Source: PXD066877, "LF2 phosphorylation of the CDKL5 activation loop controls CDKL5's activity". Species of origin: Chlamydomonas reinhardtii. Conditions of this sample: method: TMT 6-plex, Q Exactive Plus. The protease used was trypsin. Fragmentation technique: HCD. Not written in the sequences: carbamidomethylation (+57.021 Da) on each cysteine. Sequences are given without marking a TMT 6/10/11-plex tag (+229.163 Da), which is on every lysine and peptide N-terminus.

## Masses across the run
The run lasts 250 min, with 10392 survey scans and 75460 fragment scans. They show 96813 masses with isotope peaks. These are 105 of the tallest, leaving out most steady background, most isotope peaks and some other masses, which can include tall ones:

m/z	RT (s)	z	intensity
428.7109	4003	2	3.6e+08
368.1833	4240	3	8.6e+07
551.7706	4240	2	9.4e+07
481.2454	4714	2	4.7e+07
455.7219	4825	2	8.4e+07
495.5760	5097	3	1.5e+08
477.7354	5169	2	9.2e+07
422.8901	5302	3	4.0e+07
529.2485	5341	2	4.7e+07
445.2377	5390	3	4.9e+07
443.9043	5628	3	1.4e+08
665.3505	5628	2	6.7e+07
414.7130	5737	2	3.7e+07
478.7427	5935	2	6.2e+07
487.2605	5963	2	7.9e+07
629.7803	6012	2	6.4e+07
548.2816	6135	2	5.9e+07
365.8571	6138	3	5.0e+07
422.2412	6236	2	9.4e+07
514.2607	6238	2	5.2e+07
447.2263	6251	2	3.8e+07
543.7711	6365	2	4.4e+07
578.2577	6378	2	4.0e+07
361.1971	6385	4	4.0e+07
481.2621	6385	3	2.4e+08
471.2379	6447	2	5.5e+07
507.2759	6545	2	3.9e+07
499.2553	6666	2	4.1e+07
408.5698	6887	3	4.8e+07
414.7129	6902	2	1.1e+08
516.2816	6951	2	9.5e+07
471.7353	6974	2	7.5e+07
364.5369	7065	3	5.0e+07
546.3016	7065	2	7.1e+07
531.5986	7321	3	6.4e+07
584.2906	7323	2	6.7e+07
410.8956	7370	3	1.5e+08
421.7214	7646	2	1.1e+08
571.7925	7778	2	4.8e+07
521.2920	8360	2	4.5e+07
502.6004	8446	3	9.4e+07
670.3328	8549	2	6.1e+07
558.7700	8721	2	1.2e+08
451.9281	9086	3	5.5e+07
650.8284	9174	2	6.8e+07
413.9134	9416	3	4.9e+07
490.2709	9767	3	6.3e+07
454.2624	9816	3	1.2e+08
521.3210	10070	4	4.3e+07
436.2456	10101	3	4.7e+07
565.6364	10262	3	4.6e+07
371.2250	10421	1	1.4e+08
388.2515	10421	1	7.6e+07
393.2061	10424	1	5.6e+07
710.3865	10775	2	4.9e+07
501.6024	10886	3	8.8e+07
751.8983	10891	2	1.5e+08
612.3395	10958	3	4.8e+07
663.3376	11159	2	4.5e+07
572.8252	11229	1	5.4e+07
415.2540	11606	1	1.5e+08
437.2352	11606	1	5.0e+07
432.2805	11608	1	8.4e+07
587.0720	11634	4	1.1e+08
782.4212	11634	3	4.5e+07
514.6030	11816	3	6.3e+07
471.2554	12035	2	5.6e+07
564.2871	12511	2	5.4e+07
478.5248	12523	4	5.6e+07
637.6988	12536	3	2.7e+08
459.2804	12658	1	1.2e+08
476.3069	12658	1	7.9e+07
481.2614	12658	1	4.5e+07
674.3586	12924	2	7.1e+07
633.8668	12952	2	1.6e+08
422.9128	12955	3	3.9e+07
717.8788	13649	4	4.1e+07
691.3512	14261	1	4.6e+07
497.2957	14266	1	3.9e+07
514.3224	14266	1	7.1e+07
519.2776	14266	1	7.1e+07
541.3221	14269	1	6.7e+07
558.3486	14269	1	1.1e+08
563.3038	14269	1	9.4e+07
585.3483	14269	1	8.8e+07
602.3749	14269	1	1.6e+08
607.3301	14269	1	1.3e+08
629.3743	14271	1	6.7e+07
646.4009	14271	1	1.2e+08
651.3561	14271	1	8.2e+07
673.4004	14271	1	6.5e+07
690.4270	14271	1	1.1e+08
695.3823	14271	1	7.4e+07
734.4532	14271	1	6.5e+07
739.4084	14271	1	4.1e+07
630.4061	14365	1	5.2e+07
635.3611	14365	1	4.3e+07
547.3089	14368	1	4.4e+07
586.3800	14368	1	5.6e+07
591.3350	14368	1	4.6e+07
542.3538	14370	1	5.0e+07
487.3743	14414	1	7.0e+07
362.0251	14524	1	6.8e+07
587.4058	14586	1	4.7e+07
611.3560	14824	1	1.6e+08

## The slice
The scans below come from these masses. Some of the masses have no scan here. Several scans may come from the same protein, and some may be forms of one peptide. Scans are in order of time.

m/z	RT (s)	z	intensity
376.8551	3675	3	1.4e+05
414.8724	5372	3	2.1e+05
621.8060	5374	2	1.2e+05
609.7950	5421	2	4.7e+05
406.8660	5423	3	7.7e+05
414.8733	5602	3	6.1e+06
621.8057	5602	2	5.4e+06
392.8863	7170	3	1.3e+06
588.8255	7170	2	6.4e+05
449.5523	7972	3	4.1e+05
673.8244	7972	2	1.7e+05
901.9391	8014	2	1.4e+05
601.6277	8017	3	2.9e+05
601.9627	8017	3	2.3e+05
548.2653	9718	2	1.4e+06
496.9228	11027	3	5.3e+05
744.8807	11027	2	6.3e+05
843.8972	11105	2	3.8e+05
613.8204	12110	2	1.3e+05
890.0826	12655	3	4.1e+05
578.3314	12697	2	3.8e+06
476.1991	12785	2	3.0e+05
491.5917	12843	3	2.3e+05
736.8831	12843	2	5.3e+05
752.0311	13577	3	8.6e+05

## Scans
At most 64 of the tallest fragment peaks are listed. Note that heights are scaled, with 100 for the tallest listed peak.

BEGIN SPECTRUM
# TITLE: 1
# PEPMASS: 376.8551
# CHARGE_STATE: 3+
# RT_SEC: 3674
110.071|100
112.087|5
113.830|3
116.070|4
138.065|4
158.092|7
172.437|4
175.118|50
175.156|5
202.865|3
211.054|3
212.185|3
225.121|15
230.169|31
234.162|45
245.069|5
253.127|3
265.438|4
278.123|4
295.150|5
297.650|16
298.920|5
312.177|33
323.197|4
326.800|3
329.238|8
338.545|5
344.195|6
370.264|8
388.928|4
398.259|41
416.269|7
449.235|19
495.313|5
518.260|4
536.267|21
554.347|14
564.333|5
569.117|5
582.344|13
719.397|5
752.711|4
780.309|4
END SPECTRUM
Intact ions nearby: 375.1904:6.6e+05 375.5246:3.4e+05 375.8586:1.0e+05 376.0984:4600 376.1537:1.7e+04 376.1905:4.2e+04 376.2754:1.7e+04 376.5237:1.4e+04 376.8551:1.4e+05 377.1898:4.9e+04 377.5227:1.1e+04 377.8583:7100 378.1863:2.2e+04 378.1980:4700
Leading candidate: VS[Phospho]PSHHR (95%)
Assigned peaks: 110.071 Imm-H; 112.087 Imm-R-NH3; 158.092 y1-NH3; 175.118 y1; 225.121 y3++; 230.169 intact tag; 295.150 y2-NH3; 312.177 y2; 329.238 b1; 344.195 precursor-H3PO4+++; 398.259 b2-H3PO4; 449.235 y3; 495.313 b3-H3PO4; 518.260 y4-H2O; 536.267 y4; 582.344 b4-H3PO4; 719.397 b5-H3PO4

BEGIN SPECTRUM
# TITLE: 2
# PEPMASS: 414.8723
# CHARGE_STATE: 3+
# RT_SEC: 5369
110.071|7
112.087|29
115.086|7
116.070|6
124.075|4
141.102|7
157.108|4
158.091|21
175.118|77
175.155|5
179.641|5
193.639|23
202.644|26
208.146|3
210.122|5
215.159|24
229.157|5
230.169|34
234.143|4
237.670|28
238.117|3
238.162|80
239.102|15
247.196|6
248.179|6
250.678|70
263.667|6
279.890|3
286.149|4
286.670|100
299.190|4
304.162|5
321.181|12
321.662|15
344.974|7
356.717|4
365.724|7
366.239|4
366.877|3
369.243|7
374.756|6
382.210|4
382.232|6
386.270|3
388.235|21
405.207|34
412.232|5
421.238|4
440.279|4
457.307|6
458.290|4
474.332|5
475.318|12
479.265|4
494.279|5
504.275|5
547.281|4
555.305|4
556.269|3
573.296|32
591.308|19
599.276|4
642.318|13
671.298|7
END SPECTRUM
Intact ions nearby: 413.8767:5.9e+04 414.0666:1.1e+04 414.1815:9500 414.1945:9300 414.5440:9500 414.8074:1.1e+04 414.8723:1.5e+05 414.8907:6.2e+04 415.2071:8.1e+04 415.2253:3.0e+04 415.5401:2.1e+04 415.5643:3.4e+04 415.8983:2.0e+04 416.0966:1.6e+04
Leading candidate: RADS[Phospho]VTER (99%)
Assigned peaks: 112.087 Imm-R-NH3; 157.108 y1-H2O; 158.091 y1-NH3; 175.118 y1; 193.639 b1++; 229.157 b2++; 230.169 intact tag; 286.149 y2-H2O; 286.670 b3++; 304.162 y2; 321.181 b4-H3PO4++; 382.210 precursor-H3PO4+++; 386.270 b1; 405.207 y3; 421.238 b6-H3PO4++; 440.279 b2-NH3; 457.307 b2; 504.275 y4; 555.305 b3-NH3; 573.296 y5-H3PO4

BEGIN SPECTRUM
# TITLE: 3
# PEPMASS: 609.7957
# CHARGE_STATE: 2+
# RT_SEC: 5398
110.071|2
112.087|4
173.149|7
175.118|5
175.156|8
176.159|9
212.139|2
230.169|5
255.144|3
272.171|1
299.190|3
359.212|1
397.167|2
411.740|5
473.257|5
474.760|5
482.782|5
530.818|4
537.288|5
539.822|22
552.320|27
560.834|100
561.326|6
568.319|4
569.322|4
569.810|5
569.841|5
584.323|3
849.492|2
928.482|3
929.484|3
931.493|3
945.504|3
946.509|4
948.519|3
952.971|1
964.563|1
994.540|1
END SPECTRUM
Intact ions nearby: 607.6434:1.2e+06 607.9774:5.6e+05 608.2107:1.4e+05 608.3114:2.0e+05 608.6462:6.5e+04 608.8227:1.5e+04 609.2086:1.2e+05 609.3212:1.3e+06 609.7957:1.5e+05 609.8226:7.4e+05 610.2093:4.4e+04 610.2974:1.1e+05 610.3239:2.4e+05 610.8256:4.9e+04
Leading candidate: EVGS[Phospho]PQHR (90%)
Assigned peaks: 110.071 Imm-H; 112.087 Imm-R-NH3; 175.118 y1; 230.169 intact tag; 359.212 b1; 537.288 y4; 584.323 b4-H3PO4; 946.509 b7-H3PO4

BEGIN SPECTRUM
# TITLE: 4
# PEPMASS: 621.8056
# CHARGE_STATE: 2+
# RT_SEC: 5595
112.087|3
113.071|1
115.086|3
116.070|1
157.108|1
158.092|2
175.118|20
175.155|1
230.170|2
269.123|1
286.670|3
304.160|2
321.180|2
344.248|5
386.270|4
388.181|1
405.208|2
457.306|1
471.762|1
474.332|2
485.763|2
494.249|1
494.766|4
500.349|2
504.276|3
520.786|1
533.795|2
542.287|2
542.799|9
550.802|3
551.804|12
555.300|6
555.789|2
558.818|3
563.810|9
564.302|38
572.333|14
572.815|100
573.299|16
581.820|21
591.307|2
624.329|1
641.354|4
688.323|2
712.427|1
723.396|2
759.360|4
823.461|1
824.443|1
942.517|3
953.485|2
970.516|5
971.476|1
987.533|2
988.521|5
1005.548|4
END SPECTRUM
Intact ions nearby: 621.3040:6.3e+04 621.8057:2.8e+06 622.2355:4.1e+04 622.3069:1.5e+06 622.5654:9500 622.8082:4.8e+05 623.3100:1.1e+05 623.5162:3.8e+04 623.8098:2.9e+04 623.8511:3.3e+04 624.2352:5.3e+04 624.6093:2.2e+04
The same neutral mass as scan 2, at another charge, but 4 min later. Recurring here: that scan's b1, b2, y1, y2, y3 and y4.
Leading candidate: RADS[Phospho]VTER (99%)
Assigned peaks: 112.087 Imm-R-NH3; 157.108 y1-H2O; 158.092 y1-NH3; 175.118 y1; 230.170 intact tag; 304.160 y2; 321.180 b4-H3PO4++; 386.270 b1; 388.181 y3-NH3; 405.208 y3; 457.306 b2; 485.763 b7-H3PO4++; 504.276 y4; 572.333 b3; 572.815 precursor-H3PO4++; 573.299 y5-H3PO4; 641.354 b4-H3PO4; 688.323 y6-H3PO4; 759.360 y7-H3PO4; 970.516 b7-H3PO4

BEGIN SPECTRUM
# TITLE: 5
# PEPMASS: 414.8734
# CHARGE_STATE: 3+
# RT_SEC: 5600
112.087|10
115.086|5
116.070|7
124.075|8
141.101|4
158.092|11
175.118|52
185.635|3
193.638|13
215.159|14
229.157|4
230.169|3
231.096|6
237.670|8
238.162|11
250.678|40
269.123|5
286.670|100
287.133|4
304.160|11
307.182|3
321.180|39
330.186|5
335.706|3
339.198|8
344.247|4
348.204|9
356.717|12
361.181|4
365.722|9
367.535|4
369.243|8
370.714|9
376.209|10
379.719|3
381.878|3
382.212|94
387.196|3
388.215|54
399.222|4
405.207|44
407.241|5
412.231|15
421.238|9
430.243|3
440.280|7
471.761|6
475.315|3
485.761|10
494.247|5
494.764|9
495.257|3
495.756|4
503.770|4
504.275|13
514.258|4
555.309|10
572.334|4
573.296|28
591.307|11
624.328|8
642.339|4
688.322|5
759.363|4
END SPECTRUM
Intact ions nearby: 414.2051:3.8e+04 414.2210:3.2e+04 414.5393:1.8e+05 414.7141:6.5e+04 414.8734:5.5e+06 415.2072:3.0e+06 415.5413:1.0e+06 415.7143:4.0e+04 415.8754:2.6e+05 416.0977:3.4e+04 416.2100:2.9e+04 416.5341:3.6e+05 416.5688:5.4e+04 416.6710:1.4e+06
Same neutral mass as scan 4, at another charge and at about the same time. Shared peaks include scan 4's b3, y1, y2, y3 and y4.
Leading candidate: RADS[Phospho]VTER (99%)
Assigned peaks: 112.087 Imm-R-NH3; 158.092 y1-NH3; 175.118 y1; 193.638 b1++; 229.157 b2++; 230.169 intact tag; 231.096 TE internal; 286.670 b3++; 287.133 y2-NH3; 304.160 y2; 321.180 b4-H3PO4++; 370.714 b5-H3PO4++; 382.212 precursor-H3PO4+++; 387.196 y3-H2O; 405.207 y3; 421.238 b6-H3PO4++; 440.280 b2-NH3; 485.761 b7-H3PO4++; 504.275 y4; 555.309 b3-NH3; 572.334 b3; 573.296 y5-H3PO4; 688.322 y6-H3PO4; 759.363 y7-H3PO4

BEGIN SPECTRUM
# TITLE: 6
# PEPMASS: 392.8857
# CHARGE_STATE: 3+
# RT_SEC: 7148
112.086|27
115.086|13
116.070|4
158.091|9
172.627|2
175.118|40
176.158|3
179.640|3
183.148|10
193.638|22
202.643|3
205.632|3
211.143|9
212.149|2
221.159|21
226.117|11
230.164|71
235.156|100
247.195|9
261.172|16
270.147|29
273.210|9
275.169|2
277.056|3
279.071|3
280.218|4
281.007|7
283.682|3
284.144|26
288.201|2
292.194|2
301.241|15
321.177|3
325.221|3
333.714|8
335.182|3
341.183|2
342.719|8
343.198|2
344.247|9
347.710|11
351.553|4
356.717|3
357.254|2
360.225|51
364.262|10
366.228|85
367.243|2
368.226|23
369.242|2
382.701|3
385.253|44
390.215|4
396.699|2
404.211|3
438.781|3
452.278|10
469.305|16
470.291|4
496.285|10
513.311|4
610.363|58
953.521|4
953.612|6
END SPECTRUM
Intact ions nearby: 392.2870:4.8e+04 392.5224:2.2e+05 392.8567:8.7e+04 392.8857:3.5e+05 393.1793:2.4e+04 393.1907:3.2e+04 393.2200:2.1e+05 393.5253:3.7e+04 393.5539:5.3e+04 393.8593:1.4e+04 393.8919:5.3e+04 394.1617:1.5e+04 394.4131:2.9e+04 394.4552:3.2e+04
Leading candidate: RT[Phospho]PQPLR (99%)
Assigned peaks: 112.086 Imm-R-NH3; 158.091 y1-NH3; 175.118 y1; 183.148 PL-CO internal; 193.638 b1++; 211.143 PL internal; 226.117 PQ internal; 235.156 b2-H3PO4++; 279.071 T[Phospho]P internal; 283.682 b3-H3PO4++; 284.144 b2++; 288.201 y2; 347.710 b4-H3PO4++; 360.225 precursor-H3PO4+++; 367.243 y3-H2O; 368.226 y3-NH3; 385.253 y3; 396.699 b4++; 469.305 b2-H3PO4; 496.285 y4-NH3; 513.311 y4; 610.363 y5

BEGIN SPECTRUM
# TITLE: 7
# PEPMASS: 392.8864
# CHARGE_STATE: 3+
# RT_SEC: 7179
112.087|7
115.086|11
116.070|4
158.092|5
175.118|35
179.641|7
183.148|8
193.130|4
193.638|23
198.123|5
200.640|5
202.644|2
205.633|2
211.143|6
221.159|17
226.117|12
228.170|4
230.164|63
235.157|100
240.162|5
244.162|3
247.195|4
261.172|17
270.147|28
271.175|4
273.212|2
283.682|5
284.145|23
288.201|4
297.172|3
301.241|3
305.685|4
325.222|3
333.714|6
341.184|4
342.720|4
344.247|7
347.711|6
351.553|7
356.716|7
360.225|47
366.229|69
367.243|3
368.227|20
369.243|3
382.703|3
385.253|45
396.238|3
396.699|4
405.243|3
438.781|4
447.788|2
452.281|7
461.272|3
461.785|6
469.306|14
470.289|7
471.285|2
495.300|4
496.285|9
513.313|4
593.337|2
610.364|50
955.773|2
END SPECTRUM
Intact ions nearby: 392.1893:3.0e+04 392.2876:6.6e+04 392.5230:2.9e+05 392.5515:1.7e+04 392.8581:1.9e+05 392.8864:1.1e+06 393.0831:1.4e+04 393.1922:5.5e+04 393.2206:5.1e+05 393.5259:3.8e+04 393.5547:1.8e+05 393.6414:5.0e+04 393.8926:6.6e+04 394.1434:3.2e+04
The same precursor as scan 6. Shared peaks include that scan's b1++, b2++, b4++, y1, y2, y3, y4 and y5.
Leading candidate: RT[Phospho]PQPLR (99%)
Assigned peaks: 112.087 Imm-R-NH3; 158.092 y1-NH3; 175.118 y1; 183.148 PL-CO internal; 193.130 y3++; 193.638 b1++; 198.123 PQ-CO internal; 211.143 PL internal; 226.117 PQ internal; 235.157 b2-H3PO4++; 271.175 y2-NH3; 283.682 b3-H3PO4++; 284.145 b2++; 288.201 y2; 297.172 y5-NH3++; 305.685 y5++; 347.711 b4-H3PO4++; 360.225 precursor-H3PO4+++; 367.243 y3-H2O; 368.227 y3-NH3; 385.253 y3; 396.238 b5-H3PO4++; 396.699 b4++; 469.306 b2-H3PO4; 495.300 y4-H2O; 496.285 y4-NH3; 513.313 y4; 593.337 y5-NH3; 610.364 y5

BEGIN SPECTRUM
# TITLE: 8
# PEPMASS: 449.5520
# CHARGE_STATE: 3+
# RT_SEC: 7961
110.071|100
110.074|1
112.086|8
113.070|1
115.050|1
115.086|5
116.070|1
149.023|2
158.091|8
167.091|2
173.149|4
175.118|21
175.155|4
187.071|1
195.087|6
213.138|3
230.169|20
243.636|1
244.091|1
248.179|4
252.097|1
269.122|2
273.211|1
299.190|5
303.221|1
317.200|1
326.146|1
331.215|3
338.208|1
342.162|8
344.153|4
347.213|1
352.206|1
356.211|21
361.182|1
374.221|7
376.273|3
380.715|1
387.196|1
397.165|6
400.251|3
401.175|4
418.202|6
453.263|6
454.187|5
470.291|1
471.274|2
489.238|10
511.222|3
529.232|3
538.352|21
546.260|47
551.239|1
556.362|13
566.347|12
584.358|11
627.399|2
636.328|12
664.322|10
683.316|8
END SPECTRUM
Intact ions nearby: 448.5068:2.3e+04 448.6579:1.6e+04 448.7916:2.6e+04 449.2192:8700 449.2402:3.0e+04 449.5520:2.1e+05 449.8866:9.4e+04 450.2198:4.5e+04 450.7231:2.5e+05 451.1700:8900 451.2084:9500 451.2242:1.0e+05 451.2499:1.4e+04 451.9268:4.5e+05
Leading candidate: S[Phospho]GPLHGAGGER (99%)
Assigned peaks: 110.071 Imm-H; 112.086 Imm-R-NH3; 115.050 GG internal; 158.091 y1-NH3; 167.091 HG-CO internal; 175.118 y1; 187.071 GE internal; 195.087 HG internal; 230.169 intact tag; 244.091 GGE internal; 342.162 y7++; 344.153 y3-NH3; 352.206 b5-H3PO4++; 356.211 b2-H3PO4; 361.182 y3; 380.715 b6-H3PO4++; 397.165 b1; 401.175 y4-NH3; 418.202 y4; 453.263 b3-H3PO4; 454.187 b2; 489.238 y5; 529.232 y6-NH3; 546.260 y6; 551.239 b3; 566.347 b4-H3PO4; 636.328 a4; 664.322 b4; 683.316 y7

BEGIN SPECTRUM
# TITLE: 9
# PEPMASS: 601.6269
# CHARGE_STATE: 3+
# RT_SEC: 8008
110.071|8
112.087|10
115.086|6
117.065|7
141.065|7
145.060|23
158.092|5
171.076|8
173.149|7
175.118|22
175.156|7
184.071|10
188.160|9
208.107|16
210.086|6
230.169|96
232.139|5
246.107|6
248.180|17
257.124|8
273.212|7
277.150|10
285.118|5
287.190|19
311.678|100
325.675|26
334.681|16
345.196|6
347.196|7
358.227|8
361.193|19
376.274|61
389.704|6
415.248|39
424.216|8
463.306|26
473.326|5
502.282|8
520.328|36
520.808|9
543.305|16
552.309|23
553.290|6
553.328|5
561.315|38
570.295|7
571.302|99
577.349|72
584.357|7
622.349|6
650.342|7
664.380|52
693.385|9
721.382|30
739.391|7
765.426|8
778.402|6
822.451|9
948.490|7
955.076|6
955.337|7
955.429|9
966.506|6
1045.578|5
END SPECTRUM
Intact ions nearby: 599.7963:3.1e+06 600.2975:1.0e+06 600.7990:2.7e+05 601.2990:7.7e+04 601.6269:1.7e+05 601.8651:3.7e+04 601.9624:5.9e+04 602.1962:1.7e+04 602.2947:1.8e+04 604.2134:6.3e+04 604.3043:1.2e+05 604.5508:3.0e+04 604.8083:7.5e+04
Leading candidate: GAGSS[Phospho]PAGSGTSGGSK (98%)
Assigned peaks: 230.169 intact tag; 246.107 SGT internal; 287.190 b1; 358.227 b2; 376.274 y1; 415.248 b3; 463.306 y2; 502.282 b4; 520.328 y3; 571.302 b5-H3PO4; 577.349 y4; 664.380 y5; 739.391 b7-H3PO4; 765.426 y6; 822.451 y7; 948.490 y9-H2O; 966.506 y9

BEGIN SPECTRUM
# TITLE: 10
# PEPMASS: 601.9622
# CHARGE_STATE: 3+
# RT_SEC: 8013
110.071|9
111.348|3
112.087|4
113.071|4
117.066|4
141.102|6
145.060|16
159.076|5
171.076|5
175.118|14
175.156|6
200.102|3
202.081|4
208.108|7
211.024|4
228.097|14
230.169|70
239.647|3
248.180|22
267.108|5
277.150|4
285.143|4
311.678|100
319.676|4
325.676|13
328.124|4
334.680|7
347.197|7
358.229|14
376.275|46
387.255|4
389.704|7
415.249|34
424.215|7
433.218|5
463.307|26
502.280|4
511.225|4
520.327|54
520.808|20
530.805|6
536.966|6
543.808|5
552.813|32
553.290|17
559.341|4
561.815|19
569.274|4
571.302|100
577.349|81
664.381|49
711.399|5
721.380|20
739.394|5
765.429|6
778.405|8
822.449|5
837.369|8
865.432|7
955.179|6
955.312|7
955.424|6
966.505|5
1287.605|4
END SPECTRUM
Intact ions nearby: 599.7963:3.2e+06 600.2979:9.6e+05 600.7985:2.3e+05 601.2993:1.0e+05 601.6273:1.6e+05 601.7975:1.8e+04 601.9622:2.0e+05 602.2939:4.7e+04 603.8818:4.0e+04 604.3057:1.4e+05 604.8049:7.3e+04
Leading candidate: GAGSS[Phospho]PAGSGTSGGSK at M+1 (98%)
Assigned peaks: 117.066 GS-CO internal; 145.060 GS internal; 159.076 GT internal; 202.081 GSG internal; 230.169 intact tag; 358.229 b2; 376.275 y1; 387.255 a3; 415.249 b3; 463.307 y2; 502.280 b4; 520.327 y3; 559.341 y4-H2O; 571.302 b5-H3PO4; 577.349 y4; 664.381 y5; 739.394 b7-H3PO4; 765.429 y6; 822.449 y7; 837.369 b7; 966.505 y9

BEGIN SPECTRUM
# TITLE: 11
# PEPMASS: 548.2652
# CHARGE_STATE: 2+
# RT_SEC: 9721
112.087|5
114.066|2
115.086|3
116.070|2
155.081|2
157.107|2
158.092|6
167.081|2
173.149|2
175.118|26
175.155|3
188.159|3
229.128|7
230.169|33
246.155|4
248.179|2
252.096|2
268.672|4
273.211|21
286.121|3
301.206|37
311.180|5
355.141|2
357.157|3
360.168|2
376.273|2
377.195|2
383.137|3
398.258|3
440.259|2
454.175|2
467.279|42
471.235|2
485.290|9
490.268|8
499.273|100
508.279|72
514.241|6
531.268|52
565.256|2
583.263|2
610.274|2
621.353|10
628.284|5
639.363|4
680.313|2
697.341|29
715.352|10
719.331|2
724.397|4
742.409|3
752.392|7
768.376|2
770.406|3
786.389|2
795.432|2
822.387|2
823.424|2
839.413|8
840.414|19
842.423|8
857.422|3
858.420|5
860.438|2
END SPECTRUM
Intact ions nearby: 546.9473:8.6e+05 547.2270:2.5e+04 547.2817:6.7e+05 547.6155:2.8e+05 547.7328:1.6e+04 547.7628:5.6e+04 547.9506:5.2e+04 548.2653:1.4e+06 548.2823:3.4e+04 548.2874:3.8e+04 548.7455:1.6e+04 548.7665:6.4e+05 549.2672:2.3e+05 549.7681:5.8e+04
Leading candidate: APS[Phospho]PGMAR (99%)
Assigned peaks: 112.087 Imm-R-NH3; 155.081 PG internal; 157.107 y1-H2O; 158.092 y1-NH3; 175.118 y1; 229.128 y2-NH3; 230.169 intact tag; 246.155 y2; 273.211 a1; 286.121 PGM internal; 301.206 b1; 357.157 PGMA internal; 360.168 y3-NH3; 377.195 y3; 398.258 b2; 467.279 b3-H3PO4; 499.273 precursor-H3PO4++; 514.241 y5-NH3; 531.268 y5; 565.256 b3; 621.353 b5-H3PO4; 697.341 y7-H3PO4; 719.331 b5; 752.392 b6-H3PO4; 823.424 b7-H3PO4

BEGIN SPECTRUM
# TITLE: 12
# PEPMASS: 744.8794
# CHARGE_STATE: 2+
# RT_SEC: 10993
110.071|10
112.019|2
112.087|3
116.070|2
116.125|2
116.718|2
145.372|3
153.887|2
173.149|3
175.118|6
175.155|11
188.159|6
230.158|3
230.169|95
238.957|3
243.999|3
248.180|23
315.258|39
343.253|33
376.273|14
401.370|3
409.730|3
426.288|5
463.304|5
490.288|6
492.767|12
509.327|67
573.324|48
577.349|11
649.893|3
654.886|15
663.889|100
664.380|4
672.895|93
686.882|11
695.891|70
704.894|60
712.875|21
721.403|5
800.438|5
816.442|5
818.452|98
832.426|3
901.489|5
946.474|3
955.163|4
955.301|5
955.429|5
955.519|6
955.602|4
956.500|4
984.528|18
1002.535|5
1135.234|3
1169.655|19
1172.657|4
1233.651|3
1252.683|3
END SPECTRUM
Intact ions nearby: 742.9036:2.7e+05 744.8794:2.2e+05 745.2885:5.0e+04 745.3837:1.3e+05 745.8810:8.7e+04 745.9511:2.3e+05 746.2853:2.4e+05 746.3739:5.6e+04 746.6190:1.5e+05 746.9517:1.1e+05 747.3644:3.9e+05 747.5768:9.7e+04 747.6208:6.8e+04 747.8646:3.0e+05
Leading candidate: IM[Oxidation]T[Phospho]PGSNSK (99%)
Assigned peaks: 230.169 intact tag; 315.258 a1; 343.253 b1; 376.273 y1; 409.730 y6++; 426.288 b2-CH4SO; 463.304 y2; 490.288 b2; 573.324 b3-H3PO4; 577.349 y3; 664.380 y4; 695.891 precursor-H3PO4++; 712.875 precursor-CH4SO++; 721.403 y5; 800.438 y6-H2O; 818.452 y6; 901.489 y7-H3PO4

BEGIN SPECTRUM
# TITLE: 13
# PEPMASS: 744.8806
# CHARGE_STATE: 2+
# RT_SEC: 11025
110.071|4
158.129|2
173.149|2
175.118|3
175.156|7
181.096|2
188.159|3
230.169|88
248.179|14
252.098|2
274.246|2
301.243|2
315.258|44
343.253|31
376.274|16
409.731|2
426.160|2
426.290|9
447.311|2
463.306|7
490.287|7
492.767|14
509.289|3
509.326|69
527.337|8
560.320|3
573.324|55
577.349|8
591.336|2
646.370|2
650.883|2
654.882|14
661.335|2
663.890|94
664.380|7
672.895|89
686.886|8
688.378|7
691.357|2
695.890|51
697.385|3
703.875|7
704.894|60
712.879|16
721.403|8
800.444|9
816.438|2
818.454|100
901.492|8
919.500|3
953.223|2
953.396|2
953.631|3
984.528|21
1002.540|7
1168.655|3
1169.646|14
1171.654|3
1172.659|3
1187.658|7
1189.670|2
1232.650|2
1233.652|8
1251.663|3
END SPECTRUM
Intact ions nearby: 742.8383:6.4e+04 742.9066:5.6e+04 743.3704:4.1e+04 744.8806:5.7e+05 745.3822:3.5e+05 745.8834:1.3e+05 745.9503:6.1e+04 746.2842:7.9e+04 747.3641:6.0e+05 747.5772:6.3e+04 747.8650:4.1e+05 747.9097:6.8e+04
Same precursor as scan 12. Recurring here: scan 12's b2, y1, y2, y3, y4, y5, y6 and y6++.
Leading candidate: IM[Oxidation]T[Phospho]PGSNSK (99%)
Assigned peaks: 230.169 intact tag; 315.258 a1; 343.253 b1; 376.274 y1; 409.731 y6++; 426.290 b2-CH4SO; 463.306 y2; 490.287 b2; 560.320 y3-NH3; 573.324 b3-H3PO4; 577.349 y3; 646.370 y4-H2O; 664.380 y4; 695.890 precursor-H3PO4++; 712.879 precursor-CH4SO++; 721.403 y5; 800.444 y6-H2O; 818.454 y6; 901.492 y7-H3PO4

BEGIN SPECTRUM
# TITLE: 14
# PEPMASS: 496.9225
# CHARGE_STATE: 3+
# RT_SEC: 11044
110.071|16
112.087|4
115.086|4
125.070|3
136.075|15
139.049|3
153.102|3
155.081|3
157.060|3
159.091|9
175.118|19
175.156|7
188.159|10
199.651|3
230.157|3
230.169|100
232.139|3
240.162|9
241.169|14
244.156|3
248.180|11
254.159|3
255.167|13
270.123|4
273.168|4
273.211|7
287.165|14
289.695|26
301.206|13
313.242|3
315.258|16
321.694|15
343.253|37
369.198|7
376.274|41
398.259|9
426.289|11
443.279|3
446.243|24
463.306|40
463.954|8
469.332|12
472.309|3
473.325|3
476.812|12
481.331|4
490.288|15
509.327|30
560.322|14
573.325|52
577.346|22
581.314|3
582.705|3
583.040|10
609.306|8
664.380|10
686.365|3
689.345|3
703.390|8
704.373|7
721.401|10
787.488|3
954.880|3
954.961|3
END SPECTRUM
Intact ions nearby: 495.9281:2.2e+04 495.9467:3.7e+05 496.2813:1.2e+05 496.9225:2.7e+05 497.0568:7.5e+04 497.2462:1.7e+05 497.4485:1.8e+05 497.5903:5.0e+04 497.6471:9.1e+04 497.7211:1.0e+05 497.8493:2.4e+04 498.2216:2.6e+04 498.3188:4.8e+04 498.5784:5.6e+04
Same neutral mass as scan 13, at another charge and at about the same time. Recurring here: that scan's b1, b2, y1, y2, y3, y4 and y5.
Leading candidate: IM[Oxidation]T[Phospho]PGSNSK (99%)
Assigned peaks: 230.169 intact tag; 315.258 a1; 343.253 b1; 376.274 y1; 426.289 b2-CH4SO; 463.306 y2; 490.288 b2; 560.322 y3-NH3; 573.325 b3-H3PO4; 577.346 y3; 664.380 y4; 703.390 y5-H2O; 704.373 y5-NH3; 721.401 y5

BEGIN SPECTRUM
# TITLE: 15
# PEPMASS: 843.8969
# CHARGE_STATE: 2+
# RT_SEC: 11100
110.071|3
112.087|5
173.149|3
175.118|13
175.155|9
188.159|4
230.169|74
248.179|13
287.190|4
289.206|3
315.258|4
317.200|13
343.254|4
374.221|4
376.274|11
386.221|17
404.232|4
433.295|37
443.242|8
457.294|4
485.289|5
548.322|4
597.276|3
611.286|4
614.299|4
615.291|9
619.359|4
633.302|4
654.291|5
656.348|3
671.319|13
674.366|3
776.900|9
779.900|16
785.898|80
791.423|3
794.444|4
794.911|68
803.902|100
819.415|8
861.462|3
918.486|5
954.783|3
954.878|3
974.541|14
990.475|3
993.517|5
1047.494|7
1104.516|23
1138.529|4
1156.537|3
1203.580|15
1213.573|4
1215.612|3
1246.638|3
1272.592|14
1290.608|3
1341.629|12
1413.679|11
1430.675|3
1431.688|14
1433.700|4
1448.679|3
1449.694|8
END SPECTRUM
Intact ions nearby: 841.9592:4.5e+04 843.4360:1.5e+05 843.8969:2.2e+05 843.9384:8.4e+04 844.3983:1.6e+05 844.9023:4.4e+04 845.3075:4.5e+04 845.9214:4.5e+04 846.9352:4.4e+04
Leading candidate: SS[Phospho]VGGGYVGPGGGGGGR (95%)
Assigned peaks: 112.087 Imm-R-NH3; 175.118 y1; 230.169 intact tag; 289.206 a1; 317.200 b1; 386.221 b2-H3PO4; 485.289 b3-H3PO4; 597.276 y8-NH3; 614.299 y8; 654.291 y9-NH3; 656.348 b6-H3PO4; 671.319 y9; 794.911 precursor-H3PO4++; 819.415 b7-H3PO4; 918.486 b8-H3PO4; 990.475 y12; 1047.494 y13; 1104.516 y14; 1203.580 y15; 1272.592 y16-H3PO4

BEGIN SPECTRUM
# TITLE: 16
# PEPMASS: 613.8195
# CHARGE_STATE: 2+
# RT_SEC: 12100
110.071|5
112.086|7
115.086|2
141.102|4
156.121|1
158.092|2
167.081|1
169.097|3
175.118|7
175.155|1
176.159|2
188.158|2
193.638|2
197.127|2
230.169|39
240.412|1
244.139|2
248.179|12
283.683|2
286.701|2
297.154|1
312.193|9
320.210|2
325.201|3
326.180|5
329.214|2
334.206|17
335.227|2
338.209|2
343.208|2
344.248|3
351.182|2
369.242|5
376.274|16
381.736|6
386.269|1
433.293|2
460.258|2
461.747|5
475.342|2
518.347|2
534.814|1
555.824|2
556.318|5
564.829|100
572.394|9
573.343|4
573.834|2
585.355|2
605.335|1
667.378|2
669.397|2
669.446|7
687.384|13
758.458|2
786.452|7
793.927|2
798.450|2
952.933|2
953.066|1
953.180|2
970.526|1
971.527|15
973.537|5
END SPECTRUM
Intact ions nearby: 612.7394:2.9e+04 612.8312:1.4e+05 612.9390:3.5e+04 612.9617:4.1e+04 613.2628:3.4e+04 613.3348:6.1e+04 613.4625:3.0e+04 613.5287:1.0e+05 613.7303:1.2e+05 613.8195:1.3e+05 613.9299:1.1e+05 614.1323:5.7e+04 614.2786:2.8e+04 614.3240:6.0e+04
Leading candidate: TELNVVS[Phospho]R (99%)
Assigned peaks: 112.086 Imm-R-NH3; 158.092 y1-NH3; 175.118 y1; 230.169 intact tag; 244.139 y2-H3PO4; 343.208 y3-H3PO4; 460.258 b2; 556.318 y5-H3PO4; 564.829 precursor-H3PO4++; 573.343 b3; 669.397 y6-H3PO4; 687.384 b4; 758.458 a5; 786.452 b5; 798.450 y7-H3PO4

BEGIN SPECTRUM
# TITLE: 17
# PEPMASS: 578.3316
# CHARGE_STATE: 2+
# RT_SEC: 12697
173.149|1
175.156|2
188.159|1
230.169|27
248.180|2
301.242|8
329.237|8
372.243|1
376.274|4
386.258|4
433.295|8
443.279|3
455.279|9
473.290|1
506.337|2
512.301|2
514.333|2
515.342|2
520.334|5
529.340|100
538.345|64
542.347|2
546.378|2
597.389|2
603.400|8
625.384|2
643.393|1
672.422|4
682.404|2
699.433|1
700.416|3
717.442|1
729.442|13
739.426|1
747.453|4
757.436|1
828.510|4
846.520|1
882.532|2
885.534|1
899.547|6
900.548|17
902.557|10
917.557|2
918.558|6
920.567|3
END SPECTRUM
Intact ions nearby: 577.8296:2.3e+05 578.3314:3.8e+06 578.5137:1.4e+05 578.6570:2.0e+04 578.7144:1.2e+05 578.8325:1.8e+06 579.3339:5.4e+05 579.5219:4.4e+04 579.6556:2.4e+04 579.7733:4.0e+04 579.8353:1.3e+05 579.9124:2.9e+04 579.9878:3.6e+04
Leading candidate: VGS[Phospho]GLGK (99%)
Assigned peaks: 230.169 intact tag; 301.242 a1; 329.237 b1; 376.274 y1; 386.258 b2; 433.295 y2; 455.279 b3-H3PO4; 512.301 b4-H3PO4; 529.340 precursor-H3PO4++; 546.378 y3; 603.400 y4; 625.384 b5-H3PO4; 672.422 y5-H3PO4; 682.404 b6-H3PO4; 729.442 y6-H3PO4

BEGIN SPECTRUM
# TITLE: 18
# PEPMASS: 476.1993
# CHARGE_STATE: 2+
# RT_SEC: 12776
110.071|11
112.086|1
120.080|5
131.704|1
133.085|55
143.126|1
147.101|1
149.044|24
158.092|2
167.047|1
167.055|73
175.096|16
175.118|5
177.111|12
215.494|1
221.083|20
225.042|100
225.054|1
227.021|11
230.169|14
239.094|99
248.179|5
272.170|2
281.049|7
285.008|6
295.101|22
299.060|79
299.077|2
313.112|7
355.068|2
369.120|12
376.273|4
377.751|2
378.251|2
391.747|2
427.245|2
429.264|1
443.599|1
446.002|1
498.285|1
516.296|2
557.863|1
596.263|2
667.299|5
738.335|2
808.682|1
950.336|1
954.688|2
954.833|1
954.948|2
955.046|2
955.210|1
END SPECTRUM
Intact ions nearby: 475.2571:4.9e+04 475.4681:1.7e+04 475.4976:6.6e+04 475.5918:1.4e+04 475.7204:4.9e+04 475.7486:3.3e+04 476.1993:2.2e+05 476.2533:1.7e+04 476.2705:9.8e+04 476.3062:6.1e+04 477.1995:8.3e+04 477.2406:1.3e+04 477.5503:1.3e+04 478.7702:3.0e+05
Leading candidate: no confident match

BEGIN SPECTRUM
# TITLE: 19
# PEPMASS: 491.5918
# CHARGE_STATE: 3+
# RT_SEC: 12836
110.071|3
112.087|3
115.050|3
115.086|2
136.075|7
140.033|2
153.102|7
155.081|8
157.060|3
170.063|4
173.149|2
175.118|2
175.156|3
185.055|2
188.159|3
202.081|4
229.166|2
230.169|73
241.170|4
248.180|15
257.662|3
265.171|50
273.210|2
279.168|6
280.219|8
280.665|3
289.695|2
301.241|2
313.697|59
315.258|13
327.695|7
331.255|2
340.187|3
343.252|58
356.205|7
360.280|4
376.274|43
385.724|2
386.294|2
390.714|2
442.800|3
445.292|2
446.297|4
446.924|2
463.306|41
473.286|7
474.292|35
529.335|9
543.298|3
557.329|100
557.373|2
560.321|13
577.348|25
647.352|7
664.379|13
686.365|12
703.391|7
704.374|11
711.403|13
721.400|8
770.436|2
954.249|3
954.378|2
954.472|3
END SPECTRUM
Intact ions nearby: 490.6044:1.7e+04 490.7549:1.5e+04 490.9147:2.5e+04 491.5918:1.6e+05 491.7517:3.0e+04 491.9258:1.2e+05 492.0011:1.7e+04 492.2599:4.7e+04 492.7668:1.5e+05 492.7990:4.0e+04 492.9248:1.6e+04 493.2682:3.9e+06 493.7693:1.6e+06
Compared with scan 12, the neutral mass is about 15.99 Da lighter. The peaks in common include scan 12's b1, y1, y2, y3, y4 and y5. Shifted by that mass: that scan's b2 to 474.292.
Leading candidate: IMT[Phospho]PGSNSK (99%)
Assigned peaks: 155.081 PG internal; 202.081 SN internal; 230.169 intact tag; 280.665 y3-NH3++; 315.258 a1; 343.252 b1; 376.274 y1; 445.292 y2-H2O; 446.297 a2; 463.306 y2; 474.292 b2; 557.329 b3-H3PO4; 560.321 y3-NH3; 577.348 y3; 647.352 y4-NH3; 664.379 y4; 703.391 y5-H2O; 704.374 y5-NH3; 711.403 b5-H3PO4; 721.400 y5

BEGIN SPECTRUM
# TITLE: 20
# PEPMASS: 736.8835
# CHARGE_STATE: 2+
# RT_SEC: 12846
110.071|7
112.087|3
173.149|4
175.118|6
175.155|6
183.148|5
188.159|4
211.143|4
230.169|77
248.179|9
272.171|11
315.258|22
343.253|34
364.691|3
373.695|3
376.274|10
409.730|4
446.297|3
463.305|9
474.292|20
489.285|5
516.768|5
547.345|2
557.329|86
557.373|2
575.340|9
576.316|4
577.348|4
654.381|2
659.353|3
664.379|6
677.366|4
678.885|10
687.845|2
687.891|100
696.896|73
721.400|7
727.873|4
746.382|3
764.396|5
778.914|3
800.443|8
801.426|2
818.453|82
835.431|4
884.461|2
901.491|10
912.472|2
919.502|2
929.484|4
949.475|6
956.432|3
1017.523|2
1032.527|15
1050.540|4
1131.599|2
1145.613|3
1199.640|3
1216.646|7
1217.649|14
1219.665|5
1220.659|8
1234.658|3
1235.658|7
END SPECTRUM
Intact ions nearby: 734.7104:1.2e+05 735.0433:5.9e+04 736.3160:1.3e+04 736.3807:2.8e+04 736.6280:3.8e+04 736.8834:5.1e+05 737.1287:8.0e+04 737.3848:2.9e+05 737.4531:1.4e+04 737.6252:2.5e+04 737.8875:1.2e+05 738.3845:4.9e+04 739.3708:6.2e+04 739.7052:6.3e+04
Same neutral mass as scan 19, in a different charge state and at about the same time. The peaks in common include that scan's b1, b2, y1, y2, y3, y4 and y5.
Leading candidate: IMT[Phospho]PGSNSK (99%)
Assigned peaks: 230.169 intact tag; 315.258 a1; 343.253 b1; 376.274 y1; 409.730 y6++; 446.297 a2; 463.305 y2; 474.292 b2; 516.768 y8-H3PO4++; 557.329 b3-H3PO4; 577.348 y3; 654.381 b4-H3PO4; 664.379 y4; 687.891 precursor-H3PO4++; 721.400 y5; 727.873 precursor-H2O++; 800.443 y6-H2O; 801.426 y6-NH3; 818.453 y6; 901.491 y7-H3PO4; 912.472 b7-H3PO4; 1032.527 y8-H3PO4

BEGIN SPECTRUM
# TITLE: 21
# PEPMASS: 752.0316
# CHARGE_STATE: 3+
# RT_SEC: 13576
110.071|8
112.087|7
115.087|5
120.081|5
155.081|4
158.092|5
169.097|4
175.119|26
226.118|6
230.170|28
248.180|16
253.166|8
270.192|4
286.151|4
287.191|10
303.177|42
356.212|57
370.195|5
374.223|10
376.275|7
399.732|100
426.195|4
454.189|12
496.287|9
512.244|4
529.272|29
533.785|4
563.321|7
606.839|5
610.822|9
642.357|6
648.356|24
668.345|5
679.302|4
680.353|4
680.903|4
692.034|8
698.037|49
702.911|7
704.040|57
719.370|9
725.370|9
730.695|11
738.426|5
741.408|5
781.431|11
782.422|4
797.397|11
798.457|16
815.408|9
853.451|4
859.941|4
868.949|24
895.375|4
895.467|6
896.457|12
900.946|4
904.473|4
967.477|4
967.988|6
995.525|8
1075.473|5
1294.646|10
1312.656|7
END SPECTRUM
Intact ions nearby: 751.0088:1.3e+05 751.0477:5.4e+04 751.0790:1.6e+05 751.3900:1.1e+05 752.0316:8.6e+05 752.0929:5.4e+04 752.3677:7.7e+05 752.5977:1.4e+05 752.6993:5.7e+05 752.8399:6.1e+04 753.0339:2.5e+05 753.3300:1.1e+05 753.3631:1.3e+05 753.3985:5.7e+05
Leading candidate: GS[Phospho]PQTDM[Oxidation]SLVDLRPEQR (99%)
Assigned peaks: 112.087 Imm-R-NH3; 158.092 y1-NH3; 175.119 y1; 226.118 PQ internal; 230.170 intact tag; 270.192 LR internal; 286.151 y2-NH3; 287.191 b1; 303.177 y2; 356.212 b2-H3PO4; 399.732 y6++; 426.195 a2; 454.189 b2; 496.287 LRPE internal; 512.244 y4-NH3; 529.272 y4; 563.321 y9++; 606.839 y10++; 648.356 y11-CH4SO++; 668.345 y5-NH3; 679.302 b4; 680.353 y11++; 719.370 precursor-H3PO4+++; 730.695 precursor-CH4SO+++; 781.431 y6-NH3; 797.397 b6-H3PO4; 798.457 y6; 868.949 y15-CH4SO++; 895.375 b6; 895.467 y7-H2O; 896.457 y7-NH3; 900.946 y15++; 995.525 y8-NH3

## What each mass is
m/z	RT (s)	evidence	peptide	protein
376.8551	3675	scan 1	VS[Phospho]PSHHR	Cyclic nucleotide-binding domain-containing protein (A0A2K3D6Y9)
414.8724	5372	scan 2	RADS[Phospho]VTER	ODA5
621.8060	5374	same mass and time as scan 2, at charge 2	RADS[Phospho]VTER	ODA5
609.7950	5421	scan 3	EVGS[Phospho]PQHR	Bardet-Biedl syndrome 9 (A0A2K3DU50)
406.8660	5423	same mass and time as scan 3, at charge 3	EVGS[Phospho]PQHR	Bardet-Biedl syndrome 9 (A0A2K3DU50)
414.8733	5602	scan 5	RADS[Phospho]VTER	ODA5
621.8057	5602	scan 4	RADS[Phospho]VTER	ODA5
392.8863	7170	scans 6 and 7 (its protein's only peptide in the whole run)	RT[Phospho]PQPLR	Phosphodiesterase (A0A2K3D5P8) (rests on one peptide)
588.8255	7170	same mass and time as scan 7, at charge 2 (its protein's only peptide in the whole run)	RT[Phospho]PQPLR	Phosphodiesterase (A0A2K3D5P8) (rests on one peptide)
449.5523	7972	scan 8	S[Phospho]GPLHGAGGER	Cyclic nucleotide-binding domain-containing protein (A0A2K3D6Y9)
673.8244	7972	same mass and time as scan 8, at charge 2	S[Phospho]GPLHGAGGER	Cyclic nucleotide-binding domain-containing protein (A0A2K3D6Y9)
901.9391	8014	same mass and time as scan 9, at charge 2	GAGSS[Phospho]PAGSGTSGGSK	Bardet-Biedl syndrome 9 (A0A2K3DU50)
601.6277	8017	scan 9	GAGSS[Phospho]PAGSGTSGGSK	Bardet-Biedl syndrome 9 (A0A2K3DU50)
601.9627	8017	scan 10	GAGSS[Phospho]PAGSGTSGGSK at M+1	Bardet-Biedl syndrome 9 (A0A2K3DU50)
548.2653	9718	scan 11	APS[Phospho]PGMAR	Cyclic nucleotide-binding domain-containing protein (A0A2K3D6Y9)
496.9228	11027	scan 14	IM[Oxidation]T[Phospho]PGSNSK	Cyclic nucleotide-binding domain-containing protein (A0A2K3D6Y9)
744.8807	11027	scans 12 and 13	IM[Oxidation]T[Phospho]PGSNSK	Cyclic nucleotide-binding domain-containing protein (A0A2K3D6Y9)
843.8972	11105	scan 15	SS[Phospho]VGGGYVGPGGGGGGR	Cyclic nucleotide-binding domain-containing protein (A0A2K3D6Y9)
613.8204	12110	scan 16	TELNVVS[Phospho]R	Cyclic nucleotide-binding domain-containing protein (A0A2K3D6Y9)
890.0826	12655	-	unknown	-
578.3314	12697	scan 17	VGS[Phospho]GLGK	ODA5
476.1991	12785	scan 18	unknown	-
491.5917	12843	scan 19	IMT[Phospho]PGSNSK	Cyclic nucleotide-binding domain-containing protein (A0A2K3D6Y9)
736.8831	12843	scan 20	IMT[Phospho]PGSNSK	Cyclic nucleotide-binding domain-containing protein (A0A2K3D6Y9)
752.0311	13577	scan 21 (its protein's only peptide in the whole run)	GS[Phospho]PQTDM[Oxidation]SLVDLRPEQR	Uncharacterized protein (A8JF23) (rests on one peptide)

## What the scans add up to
- Scans 1, 8, 11, 12, 13, 14, 15, 16, 19 and 20: 6 peptides of Cyclic nucleotide-binding domain-containing protein (CHLRE_12g540050v5, A0A2K3D6Y9). These scans cover residues 957-973, 1058-1065, 1259-1267, 1677-1683, 1806-1816 and 1863-1870 of its 2089 residues.
- Scans 2, 4, 5 and 17: 2 peptides of Oda5p (ODA5, Q6JIY8). These scans cover residues 387-394 and 597-603 of its 652 residues.
- Scans 3, 9 and 10: 2 peptides of Bardet-Biedl syndrome 9 (CHLRE_04g219700v5, A0A2K3DU50). These scans cover residues 242-265 of its 1100 residues.